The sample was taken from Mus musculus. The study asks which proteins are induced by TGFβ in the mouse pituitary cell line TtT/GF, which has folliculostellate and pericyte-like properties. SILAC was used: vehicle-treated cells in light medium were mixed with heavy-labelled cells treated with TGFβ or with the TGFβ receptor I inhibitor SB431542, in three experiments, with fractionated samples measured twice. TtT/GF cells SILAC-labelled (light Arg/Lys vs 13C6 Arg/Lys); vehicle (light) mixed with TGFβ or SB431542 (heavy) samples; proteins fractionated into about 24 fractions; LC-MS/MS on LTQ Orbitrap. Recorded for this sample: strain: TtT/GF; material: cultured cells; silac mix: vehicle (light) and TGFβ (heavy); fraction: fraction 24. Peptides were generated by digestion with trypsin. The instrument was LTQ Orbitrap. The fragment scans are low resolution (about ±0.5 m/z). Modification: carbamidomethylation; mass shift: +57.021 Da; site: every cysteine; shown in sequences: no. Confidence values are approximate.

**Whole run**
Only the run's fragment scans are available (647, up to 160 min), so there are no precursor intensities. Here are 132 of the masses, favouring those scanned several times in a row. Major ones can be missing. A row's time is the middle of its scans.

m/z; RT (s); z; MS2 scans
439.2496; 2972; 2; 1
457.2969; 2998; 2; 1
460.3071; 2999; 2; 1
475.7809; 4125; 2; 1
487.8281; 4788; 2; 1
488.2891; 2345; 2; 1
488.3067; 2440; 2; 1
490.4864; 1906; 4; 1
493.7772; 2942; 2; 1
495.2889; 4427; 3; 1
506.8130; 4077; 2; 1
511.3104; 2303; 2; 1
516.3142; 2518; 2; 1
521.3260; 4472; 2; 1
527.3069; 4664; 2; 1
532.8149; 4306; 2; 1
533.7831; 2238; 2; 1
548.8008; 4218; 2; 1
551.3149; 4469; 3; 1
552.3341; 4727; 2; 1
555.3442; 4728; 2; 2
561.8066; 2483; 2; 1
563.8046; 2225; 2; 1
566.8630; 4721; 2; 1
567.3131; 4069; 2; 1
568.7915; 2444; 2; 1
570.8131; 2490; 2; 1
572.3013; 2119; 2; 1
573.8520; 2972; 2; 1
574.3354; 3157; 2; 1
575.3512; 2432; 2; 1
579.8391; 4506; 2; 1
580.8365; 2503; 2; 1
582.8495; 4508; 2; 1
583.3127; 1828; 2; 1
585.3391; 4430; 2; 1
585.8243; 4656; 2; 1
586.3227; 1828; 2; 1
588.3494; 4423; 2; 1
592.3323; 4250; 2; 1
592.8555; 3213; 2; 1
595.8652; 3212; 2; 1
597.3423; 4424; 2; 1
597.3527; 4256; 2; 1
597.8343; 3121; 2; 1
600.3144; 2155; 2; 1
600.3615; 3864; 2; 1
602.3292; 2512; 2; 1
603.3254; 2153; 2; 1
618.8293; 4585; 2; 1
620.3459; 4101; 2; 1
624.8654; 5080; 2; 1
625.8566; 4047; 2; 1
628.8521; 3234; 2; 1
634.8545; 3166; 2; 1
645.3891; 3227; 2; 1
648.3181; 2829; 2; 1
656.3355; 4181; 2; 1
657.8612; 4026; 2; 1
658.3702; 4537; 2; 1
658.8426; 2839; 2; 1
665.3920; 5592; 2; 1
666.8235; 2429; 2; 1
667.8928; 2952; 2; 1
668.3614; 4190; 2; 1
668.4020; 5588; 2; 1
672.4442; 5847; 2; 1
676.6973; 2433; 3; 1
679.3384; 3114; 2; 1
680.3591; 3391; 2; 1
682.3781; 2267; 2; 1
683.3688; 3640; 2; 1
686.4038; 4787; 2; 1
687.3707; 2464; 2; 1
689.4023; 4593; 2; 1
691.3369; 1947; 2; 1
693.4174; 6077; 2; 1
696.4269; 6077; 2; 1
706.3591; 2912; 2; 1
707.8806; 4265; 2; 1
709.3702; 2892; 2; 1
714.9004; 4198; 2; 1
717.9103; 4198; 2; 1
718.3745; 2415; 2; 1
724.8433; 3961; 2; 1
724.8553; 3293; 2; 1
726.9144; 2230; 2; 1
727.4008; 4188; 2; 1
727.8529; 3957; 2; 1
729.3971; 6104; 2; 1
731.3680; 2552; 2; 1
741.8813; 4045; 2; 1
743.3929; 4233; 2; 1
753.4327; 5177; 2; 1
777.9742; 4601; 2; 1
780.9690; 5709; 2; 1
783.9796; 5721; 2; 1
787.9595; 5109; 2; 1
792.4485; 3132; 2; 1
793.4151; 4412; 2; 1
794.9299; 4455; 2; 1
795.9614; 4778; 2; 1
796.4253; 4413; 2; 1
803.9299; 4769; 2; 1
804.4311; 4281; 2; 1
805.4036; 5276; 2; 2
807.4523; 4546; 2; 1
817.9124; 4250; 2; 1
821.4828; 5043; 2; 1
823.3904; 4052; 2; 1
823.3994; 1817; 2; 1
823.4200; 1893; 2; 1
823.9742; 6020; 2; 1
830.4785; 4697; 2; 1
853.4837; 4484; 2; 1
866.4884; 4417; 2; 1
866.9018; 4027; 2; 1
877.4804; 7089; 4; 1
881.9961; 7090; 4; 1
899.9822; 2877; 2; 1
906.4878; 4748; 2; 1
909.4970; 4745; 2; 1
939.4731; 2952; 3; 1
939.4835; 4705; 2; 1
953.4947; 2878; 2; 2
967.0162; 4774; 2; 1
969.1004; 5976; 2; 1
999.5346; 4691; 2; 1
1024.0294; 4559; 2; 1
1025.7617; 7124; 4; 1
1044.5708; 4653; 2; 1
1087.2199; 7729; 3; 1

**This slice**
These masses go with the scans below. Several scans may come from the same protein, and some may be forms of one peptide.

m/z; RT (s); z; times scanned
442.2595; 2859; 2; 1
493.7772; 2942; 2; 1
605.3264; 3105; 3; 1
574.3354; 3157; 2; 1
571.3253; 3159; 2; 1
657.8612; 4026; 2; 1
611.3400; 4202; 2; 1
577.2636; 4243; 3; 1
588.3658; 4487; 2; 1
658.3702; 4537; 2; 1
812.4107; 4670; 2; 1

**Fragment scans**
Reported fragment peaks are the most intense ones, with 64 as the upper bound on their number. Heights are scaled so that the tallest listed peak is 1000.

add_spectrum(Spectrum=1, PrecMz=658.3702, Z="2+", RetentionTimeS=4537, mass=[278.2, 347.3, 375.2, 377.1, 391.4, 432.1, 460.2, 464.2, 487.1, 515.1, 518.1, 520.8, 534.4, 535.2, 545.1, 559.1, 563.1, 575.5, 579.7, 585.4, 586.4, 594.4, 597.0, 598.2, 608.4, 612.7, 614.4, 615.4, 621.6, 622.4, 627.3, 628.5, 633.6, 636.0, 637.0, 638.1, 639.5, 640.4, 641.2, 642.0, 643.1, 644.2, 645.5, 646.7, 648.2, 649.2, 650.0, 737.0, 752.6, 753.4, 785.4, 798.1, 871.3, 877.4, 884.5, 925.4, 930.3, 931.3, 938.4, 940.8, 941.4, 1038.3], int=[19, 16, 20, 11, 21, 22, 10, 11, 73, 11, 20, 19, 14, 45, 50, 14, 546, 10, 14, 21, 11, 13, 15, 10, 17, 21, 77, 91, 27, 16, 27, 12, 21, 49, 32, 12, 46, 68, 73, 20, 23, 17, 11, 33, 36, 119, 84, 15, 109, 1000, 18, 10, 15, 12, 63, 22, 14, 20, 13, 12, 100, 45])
Fragment assignments:
m/z 391.4: y3
m/z 753.4: y7
m/z 884.5: y8
m/z 941.4: y9
m/z 432.1: b5
m/z 563.1: b6
m/z 925.4: b10
m/z 1038.3: b11
m/z 545.1: b6-H2O
m/z 535.2: a6
m/z 649.2: prec-H2O^2
Potential peptides:
  AGFVGMPPPALPR(+6) 0.99

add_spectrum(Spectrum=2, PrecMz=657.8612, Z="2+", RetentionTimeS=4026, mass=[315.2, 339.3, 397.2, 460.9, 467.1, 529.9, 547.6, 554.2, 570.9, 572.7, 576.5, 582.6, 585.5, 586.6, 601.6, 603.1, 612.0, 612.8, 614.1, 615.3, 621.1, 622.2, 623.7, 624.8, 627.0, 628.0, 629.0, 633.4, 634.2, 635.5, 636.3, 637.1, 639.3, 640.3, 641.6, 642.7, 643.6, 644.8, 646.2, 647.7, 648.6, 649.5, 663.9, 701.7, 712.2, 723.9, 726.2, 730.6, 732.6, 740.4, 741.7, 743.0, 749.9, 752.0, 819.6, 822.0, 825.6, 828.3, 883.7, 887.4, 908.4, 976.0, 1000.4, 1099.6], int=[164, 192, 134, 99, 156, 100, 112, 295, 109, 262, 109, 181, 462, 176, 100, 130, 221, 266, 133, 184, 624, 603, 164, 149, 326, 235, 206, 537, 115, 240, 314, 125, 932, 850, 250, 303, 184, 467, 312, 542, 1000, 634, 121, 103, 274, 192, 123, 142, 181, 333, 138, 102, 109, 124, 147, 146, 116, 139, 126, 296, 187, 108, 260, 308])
Fragment assignments:
m/z 339.3: y3
m/z 554.2: y5
m/z 740.4: y7
m/z 887.4: y8
m/z 1000.4: y9
m/z 1099.6: y10
m/z 315.2: b3
m/z 648.6: prec-H2O^2
Potential peptides:
  SQVLFSVSQSAR(+6) 0.99

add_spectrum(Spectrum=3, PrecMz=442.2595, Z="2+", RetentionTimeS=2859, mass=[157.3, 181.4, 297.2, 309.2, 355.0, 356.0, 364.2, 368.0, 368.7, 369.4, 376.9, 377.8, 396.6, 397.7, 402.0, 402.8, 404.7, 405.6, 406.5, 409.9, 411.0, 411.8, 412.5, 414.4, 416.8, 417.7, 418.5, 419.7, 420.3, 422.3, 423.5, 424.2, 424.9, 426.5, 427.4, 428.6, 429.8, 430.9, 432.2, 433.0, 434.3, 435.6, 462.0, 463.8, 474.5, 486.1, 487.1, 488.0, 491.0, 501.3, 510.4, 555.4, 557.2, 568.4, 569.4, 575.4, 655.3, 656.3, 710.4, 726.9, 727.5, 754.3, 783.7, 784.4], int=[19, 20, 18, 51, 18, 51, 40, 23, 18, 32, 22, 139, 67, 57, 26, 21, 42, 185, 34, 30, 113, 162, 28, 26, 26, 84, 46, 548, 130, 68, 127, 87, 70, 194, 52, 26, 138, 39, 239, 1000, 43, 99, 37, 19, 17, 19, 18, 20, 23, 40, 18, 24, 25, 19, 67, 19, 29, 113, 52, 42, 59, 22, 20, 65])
Fragment assignments:
m/z 309.2: y2
m/z 422.3: y3
m/z 569.4: y4
m/z 656.3: y5
m/z 727.5: y6
m/z 364.2: y6^2
m/z 784.4: y7
m/z 297.2: b4-H2O
m/z 433.0: prec-H2O^2
Potential peptides:
  VGASFLQR(+6) 0.99

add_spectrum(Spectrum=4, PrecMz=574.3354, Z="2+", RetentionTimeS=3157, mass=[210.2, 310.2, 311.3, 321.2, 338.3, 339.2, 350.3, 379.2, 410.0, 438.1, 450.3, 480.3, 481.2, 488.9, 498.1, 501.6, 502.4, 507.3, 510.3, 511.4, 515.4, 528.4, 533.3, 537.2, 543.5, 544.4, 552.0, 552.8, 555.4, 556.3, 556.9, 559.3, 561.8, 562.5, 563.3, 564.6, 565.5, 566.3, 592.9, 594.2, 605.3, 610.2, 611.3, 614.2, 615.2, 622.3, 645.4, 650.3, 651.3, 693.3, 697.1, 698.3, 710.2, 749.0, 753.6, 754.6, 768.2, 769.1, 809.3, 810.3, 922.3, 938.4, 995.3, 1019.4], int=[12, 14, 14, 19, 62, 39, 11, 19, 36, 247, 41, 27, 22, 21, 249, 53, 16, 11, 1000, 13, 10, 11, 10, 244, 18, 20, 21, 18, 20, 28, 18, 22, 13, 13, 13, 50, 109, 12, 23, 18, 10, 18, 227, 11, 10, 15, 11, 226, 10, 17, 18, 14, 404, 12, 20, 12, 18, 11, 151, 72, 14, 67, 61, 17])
Fragment assignments:
m/z 498.1: y4
m/z 611.3: y5
m/z 710.2: y6
m/z 809.3: y7
m/z 510.3: y9^2
m/z 438.1: b5
m/z 537.2: b6
m/z 650.3: b7
m/z 810.3: b8
m/z 938.4: b9
m/z 995.3: b10
m/z 565.5: prec-H2O^2
m/z 651.3: b7+i
Potential peptides:
  GAPLVVICQGK(+6) 0.99

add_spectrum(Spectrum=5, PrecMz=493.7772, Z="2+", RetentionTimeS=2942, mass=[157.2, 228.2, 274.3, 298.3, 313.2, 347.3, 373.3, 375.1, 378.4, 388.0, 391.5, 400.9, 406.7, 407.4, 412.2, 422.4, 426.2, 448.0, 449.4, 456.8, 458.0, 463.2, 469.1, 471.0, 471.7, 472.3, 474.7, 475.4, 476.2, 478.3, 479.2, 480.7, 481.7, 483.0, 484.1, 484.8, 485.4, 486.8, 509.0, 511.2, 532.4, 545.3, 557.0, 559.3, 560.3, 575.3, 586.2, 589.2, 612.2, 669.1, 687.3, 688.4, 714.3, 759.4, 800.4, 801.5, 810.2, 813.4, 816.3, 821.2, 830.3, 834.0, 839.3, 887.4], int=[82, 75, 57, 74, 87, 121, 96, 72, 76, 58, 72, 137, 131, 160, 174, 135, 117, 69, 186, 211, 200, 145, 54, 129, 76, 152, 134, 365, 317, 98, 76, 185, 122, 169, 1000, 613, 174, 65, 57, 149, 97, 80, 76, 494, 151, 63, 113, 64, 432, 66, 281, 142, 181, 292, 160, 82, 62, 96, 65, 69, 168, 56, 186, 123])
Fragment assignments:
m/z 313.2: y2
m/z 412.2: y3
m/z 511.2: y4
m/z 612.2: y5
m/z 759.4: y6
m/z 830.3: y7
m/z 887.4: y8
m/z 157.2: b2
m/z 228.2: b3
m/z 375.1: b4
m/z 575.3: b6
m/z 813.4: y7-NH3
m/z 816.3: b8-H2O
m/z 484.8: prec-H2O^2
Potential peptides:
  VGAFTVVCK(+6) 0.99

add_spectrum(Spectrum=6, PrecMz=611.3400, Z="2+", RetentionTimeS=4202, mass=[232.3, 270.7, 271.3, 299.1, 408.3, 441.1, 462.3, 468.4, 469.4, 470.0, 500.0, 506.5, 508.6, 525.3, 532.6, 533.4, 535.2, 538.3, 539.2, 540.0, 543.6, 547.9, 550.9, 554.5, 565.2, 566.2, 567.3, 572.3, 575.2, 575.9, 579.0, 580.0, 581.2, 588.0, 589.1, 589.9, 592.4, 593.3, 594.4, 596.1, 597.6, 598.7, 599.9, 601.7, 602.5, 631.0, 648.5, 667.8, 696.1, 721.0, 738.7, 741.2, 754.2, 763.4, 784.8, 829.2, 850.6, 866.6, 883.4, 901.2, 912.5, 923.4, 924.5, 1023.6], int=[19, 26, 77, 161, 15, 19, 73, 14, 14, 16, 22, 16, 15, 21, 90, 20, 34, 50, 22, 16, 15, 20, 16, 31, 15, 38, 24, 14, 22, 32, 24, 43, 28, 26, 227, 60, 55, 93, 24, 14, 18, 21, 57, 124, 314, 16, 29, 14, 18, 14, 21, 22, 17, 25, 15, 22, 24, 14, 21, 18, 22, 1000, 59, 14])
Fragment assignments:
m/z 923.4: y8
m/z 462.3: y8^2
m/z 575.9: y11^2
m/z 299.1: b4
m/z 602.5: prec-H2O^2
m/z 924.5: y8+i
Potential peptides:
  AAGVPSASITWR(+6) 0.95

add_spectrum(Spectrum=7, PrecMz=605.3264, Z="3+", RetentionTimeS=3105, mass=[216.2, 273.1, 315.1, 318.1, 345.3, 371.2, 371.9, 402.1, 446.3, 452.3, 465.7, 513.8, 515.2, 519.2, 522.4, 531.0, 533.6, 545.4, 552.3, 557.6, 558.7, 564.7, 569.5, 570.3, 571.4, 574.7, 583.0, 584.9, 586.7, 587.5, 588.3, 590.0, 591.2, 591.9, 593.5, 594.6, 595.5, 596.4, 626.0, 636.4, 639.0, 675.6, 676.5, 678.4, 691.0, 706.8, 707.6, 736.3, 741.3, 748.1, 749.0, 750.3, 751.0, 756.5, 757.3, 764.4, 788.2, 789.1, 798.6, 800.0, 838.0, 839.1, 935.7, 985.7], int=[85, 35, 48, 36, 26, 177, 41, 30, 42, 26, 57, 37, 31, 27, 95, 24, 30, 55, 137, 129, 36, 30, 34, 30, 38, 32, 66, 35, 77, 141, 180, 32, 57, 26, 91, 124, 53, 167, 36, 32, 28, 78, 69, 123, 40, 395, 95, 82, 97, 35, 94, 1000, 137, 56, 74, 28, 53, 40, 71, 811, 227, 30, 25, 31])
Fragment assignments:
m/z 522.4: y11^2
m/z 557.6: y12^2
m/z 678.4: y15^2
m/z 706.8: y16^2
m/z 750.3: y17^2
m/z 800.0: y18^2
m/z 216.2: b2
m/z 315.1: b3
m/z 402.1: b4
m/z 587.5: b7
m/z 588.3: b13^2
m/z 736.3: y8 or b17-H2O^2
Potential peptides:
  TNVSGGAIALGHPLGGSGSR(+6) 0.99

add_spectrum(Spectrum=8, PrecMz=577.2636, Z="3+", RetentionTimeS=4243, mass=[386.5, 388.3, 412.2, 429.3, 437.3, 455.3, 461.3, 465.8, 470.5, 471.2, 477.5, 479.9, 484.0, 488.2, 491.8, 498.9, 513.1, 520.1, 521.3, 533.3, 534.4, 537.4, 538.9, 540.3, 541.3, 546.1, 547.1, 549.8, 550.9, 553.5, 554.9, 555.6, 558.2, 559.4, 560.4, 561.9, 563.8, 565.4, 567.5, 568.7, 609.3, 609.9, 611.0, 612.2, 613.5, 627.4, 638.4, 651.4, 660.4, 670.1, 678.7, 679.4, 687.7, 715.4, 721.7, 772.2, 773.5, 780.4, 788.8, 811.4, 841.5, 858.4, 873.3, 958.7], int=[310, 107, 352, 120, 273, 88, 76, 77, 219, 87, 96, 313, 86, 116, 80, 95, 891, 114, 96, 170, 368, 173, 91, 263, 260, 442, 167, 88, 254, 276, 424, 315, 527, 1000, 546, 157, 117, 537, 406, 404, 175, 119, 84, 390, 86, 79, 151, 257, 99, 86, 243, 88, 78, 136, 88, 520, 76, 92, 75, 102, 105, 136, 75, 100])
Fragment assignments:
m/z 412.2: y3
m/z 513.1: y4
m/z 612.2: y5
m/z 772.2: y6
m/z 386.5: y6^2
m/z 873.3: y7
m/z 437.3: y7^2
m/z 687.7: y11^2
m/z 429.3: b7^2
m/z 479.9: b8^2
m/z 559.4: b9^2
m/z 609.3: b10^2
Potential peptides:
  AFHPPCFTCVTCAR(+6) 0.99

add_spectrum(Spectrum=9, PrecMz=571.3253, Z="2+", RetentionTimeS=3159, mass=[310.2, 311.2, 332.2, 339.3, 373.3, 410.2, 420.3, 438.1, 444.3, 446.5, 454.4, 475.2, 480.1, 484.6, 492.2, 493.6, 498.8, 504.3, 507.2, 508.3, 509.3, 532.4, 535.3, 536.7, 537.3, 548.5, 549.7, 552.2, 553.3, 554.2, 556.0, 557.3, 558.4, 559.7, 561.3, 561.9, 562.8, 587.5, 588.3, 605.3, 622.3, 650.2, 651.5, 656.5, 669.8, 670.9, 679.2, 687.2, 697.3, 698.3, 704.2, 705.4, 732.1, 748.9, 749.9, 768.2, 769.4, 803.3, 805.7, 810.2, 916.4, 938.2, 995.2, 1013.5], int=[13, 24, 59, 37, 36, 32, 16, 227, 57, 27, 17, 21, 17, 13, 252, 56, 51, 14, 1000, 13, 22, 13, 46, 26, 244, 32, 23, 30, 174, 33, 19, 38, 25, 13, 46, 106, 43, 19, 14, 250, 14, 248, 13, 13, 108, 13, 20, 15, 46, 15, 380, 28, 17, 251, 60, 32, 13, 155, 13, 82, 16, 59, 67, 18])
Compared with scan 4, this peptide measures about 6.02 Da lighter. Recurring here: that scan's b5, b6, b7, b8 and b9. Moved by the same mass, divided by the ion's charge: scan 4's y4 to 492.2, y5 to 605.3, y6 to 704.2, y7 to 803.3, y9^2 to 507.2.
Fragment assignments:
m/z 332.2: y3
m/z 492.2: y4
m/z 605.3: y5
m/z 704.2: y6
m/z 803.3: y7
m/z 507.2: y9^2
m/z 339.3: b4
m/z 438.1: b5
m/z 537.3: b6
m/z 650.2: b7
m/z 810.2: b8
m/z 938.2: b9
m/z 410.2: a5
m/z 509.3: a6
m/z 561.9: prec-H2O^2
m/z 705.4: y6+i
Potential peptides:
  GAPLVVICQGK 0.99

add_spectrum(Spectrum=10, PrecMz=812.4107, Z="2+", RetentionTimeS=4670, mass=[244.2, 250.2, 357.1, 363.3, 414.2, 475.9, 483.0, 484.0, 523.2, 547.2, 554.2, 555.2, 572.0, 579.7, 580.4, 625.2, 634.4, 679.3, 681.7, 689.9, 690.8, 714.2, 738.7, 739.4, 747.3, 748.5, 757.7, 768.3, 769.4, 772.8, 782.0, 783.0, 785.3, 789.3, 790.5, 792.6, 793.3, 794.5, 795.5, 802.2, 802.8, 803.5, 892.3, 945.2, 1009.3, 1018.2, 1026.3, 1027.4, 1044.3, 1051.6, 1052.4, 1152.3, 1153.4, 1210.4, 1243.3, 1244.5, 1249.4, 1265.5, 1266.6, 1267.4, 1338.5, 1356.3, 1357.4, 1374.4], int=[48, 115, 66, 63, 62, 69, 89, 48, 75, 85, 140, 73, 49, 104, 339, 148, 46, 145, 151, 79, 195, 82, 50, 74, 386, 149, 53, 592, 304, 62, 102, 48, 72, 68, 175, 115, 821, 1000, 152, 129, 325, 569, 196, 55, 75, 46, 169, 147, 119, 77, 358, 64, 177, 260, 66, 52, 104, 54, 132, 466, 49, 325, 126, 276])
Fragment assignments:
m/z 250.2: y2
m/z 363.3: y3
m/z 523.2: y4
m/z 679.3: y6
m/z 793.3: y7
m/z 892.3: y8
m/z 1052.4: y9
m/z 1153.4: y10
m/z 1210.4: y11
m/z 1267.4: y12
m/z 634.4: y12^2
m/z 690.8: y13^2
m/z 357.1: b3
m/z 414.2: b4
m/z 572.0: b6
m/z 945.2: b9
m/z 1044.3: b10
m/z 1374.4: b13
m/z 1249.4: y12-H2O
m/z 625.2: y12-H2O^2
m/z 681.7: y13-H2O^2
m/z 554.2: b6-H2O
m/z 1026.3: b10-H2O
m/z 1243.3: b12-H2O
m/z 803.5: prec-H2O^2
Potential peptides:
  WGLGGTCVNVGCIPK(+6) 0.99

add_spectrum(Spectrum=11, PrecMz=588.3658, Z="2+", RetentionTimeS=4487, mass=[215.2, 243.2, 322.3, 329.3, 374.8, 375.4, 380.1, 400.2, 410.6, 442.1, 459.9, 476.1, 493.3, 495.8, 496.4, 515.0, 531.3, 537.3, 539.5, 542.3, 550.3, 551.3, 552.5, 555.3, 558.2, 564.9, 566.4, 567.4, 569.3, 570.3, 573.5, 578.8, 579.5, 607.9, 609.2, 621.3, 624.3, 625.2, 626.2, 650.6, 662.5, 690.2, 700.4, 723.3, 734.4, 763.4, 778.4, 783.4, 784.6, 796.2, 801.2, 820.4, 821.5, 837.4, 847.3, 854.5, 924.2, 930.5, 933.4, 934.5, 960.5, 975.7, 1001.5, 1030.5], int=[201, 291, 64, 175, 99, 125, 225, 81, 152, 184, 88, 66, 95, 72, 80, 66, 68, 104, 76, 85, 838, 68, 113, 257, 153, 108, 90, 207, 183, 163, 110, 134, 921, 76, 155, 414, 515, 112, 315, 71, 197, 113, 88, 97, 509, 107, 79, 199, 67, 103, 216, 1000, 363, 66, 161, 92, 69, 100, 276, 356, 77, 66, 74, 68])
Fragment assignments:
m/z 380.1: y3
m/z 493.3: y4
m/z 550.3: y5
m/z 621.3: y6
m/z 734.4: y7
m/z 847.3: y8
m/z 960.5: y9
m/z 531.3: y10^2
m/z 329.3: b3
m/z 442.1: b4
m/z 555.3: b5
m/z 626.2: b6
m/z 476.1: y4-NH3
m/z 537.3: b5-H2O
m/z 778.4: b8-H2O
m/z 579.5: prec-H2O^2
m/z 551.3: y5+i
Potential peptides:
  NTLLIAGLQAR(+6) 0.99

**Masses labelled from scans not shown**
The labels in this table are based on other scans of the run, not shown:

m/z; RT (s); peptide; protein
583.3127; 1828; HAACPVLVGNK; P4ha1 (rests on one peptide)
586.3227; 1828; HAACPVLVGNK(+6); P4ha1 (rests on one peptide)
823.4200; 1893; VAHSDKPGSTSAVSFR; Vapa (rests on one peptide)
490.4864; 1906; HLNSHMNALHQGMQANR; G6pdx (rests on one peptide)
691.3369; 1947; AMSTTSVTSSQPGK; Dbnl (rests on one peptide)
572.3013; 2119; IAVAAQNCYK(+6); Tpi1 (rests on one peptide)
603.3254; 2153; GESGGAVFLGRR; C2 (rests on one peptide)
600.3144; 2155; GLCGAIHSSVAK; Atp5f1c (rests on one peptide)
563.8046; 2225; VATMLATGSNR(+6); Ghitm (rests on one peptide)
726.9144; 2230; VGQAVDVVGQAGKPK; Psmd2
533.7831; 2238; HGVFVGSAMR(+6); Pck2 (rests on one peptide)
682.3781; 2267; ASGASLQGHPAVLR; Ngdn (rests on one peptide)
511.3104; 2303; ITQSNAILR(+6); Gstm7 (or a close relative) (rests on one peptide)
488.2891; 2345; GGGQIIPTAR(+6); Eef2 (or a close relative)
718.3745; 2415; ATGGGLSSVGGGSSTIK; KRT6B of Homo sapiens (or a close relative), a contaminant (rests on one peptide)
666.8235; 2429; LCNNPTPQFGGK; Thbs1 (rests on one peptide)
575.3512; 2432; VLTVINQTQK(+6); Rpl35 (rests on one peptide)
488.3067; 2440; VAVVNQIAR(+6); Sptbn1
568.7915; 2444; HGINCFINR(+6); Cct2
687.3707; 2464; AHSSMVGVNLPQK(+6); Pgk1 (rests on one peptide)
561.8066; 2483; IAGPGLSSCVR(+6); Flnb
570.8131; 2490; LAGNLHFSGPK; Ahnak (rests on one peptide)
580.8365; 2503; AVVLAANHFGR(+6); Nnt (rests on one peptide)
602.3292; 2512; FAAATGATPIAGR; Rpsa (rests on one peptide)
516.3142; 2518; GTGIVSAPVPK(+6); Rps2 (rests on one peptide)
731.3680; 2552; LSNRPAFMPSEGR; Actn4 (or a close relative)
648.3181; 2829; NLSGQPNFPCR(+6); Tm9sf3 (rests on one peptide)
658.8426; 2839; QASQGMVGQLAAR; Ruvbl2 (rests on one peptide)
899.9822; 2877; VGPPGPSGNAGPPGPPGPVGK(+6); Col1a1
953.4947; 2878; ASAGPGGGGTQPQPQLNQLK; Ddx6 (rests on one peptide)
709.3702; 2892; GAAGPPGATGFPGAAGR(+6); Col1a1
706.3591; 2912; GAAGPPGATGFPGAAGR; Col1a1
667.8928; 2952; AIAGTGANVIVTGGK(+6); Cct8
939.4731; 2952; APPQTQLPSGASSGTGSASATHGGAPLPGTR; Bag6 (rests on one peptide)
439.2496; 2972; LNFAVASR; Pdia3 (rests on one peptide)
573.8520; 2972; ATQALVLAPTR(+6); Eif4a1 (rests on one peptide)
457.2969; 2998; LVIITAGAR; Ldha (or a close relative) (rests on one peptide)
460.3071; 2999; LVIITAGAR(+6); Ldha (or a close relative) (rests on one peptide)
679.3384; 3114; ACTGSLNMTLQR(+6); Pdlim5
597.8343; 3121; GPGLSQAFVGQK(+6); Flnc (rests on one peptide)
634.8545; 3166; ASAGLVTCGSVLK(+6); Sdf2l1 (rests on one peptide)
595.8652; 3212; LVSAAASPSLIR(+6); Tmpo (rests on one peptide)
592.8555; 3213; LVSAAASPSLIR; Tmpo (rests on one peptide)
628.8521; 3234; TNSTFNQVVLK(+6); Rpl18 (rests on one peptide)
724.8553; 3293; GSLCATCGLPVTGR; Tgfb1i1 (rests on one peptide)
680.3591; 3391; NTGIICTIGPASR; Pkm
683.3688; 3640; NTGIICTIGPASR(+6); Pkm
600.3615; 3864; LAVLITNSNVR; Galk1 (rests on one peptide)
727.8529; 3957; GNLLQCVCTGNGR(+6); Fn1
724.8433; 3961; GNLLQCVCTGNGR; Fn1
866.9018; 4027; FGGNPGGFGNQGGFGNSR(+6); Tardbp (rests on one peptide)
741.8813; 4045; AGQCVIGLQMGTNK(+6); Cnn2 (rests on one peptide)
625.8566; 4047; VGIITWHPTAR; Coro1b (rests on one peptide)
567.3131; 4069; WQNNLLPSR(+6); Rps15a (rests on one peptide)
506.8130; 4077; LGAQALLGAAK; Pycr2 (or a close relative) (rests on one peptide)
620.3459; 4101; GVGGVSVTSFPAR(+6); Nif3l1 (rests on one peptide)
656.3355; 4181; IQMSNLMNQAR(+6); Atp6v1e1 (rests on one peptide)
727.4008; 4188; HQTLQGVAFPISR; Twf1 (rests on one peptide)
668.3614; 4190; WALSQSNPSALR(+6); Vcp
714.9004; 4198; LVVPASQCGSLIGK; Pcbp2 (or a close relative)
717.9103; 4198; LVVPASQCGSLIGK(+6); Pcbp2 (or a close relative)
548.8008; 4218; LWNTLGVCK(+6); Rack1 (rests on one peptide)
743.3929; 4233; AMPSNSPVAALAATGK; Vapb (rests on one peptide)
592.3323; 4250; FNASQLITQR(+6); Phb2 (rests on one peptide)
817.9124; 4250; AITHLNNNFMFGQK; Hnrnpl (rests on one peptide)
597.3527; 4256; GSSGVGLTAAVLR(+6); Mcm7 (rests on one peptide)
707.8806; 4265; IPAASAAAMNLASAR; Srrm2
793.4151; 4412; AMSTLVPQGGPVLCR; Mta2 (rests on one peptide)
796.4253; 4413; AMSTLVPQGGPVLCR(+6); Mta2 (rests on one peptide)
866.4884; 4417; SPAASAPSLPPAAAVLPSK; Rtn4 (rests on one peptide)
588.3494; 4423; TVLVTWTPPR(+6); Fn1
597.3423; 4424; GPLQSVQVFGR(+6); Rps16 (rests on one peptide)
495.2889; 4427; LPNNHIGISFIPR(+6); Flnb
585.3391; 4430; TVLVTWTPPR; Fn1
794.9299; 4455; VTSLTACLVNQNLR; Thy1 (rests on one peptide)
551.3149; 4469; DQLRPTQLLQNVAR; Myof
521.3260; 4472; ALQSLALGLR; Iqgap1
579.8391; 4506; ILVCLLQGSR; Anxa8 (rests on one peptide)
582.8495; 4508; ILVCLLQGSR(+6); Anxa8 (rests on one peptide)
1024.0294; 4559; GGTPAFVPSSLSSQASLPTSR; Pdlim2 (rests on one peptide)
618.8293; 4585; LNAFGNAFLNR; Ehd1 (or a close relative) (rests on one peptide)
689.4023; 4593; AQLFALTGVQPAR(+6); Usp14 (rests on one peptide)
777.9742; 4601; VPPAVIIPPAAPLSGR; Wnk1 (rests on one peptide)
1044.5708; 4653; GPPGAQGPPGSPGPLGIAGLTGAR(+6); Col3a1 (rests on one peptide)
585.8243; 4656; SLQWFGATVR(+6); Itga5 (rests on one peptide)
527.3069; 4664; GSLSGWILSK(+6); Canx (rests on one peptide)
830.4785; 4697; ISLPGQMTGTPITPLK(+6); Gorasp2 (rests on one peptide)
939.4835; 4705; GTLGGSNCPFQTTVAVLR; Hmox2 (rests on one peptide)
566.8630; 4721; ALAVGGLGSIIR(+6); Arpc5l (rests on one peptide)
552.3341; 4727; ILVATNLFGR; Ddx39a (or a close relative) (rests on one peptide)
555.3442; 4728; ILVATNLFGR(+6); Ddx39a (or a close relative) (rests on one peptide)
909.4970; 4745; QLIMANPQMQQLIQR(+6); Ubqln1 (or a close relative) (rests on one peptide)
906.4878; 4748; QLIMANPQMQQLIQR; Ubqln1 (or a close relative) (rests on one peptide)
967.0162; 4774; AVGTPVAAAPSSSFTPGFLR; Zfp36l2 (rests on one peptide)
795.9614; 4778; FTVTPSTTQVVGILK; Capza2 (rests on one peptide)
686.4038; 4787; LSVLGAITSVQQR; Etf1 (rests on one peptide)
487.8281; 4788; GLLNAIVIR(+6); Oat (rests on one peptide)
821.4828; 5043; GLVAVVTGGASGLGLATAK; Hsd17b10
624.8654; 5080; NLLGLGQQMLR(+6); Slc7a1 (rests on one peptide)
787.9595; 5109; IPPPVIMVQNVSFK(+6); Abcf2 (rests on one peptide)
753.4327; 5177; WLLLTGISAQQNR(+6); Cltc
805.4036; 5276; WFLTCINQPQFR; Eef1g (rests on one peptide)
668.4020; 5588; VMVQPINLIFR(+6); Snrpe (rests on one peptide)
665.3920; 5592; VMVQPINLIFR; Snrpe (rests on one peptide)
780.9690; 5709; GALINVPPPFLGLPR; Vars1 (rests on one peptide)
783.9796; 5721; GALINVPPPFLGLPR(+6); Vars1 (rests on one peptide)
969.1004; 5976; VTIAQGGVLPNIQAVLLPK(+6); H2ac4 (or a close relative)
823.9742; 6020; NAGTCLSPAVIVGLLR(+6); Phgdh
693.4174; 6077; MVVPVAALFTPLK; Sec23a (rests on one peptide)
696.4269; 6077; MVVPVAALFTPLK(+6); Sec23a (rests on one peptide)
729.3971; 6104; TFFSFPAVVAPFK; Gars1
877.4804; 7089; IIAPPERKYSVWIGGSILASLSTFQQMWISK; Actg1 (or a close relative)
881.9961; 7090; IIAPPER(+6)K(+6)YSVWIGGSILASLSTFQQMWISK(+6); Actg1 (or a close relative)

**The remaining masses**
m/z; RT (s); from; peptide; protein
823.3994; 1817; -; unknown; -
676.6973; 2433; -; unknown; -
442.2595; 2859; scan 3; VGASFLQR(+6); Got2
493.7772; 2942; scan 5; VGAFTVVCK(+6); Got2
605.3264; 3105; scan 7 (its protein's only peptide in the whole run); TNVSGGAIALGHPLGGSGSR(+6); Acaa2 (rests on one peptide)
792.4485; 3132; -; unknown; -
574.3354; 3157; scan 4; GAPLVVICQGK(+6); Dpysl3
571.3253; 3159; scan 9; GAPLVVICQGK; Dpysl3
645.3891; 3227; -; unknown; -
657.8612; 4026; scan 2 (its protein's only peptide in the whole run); SQVLFSVSQSAR(+6); Cspg4 (rests on one peptide)
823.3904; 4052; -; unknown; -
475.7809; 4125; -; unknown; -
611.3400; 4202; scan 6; AAGVPSASITWR(+6); Hspg2
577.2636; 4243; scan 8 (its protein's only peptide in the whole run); AFHPPCFTCVTCAR(+6); Fblim1 (rests on one peptide)
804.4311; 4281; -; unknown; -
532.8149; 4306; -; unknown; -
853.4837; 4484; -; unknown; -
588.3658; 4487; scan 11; NTLLIAGLQAR(+6); Ddost
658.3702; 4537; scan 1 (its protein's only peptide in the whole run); AGFVGMPPPALPR(+6); Arhgef2 (rests on one peptide)
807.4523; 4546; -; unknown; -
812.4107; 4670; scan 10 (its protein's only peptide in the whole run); WGLGGTCVNVGCIPK(+6); Txnrd1 (or a close relative) (rests on one peptide)
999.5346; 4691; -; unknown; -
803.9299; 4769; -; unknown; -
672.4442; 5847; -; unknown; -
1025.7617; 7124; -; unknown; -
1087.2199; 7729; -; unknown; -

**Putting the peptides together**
- Scans 3 and 5: 2 peptides of Aspartate aminotransferase, mitochondrial (Got2, P05202). These scans cover residues 140-147 and 288-296 of its 430 residues.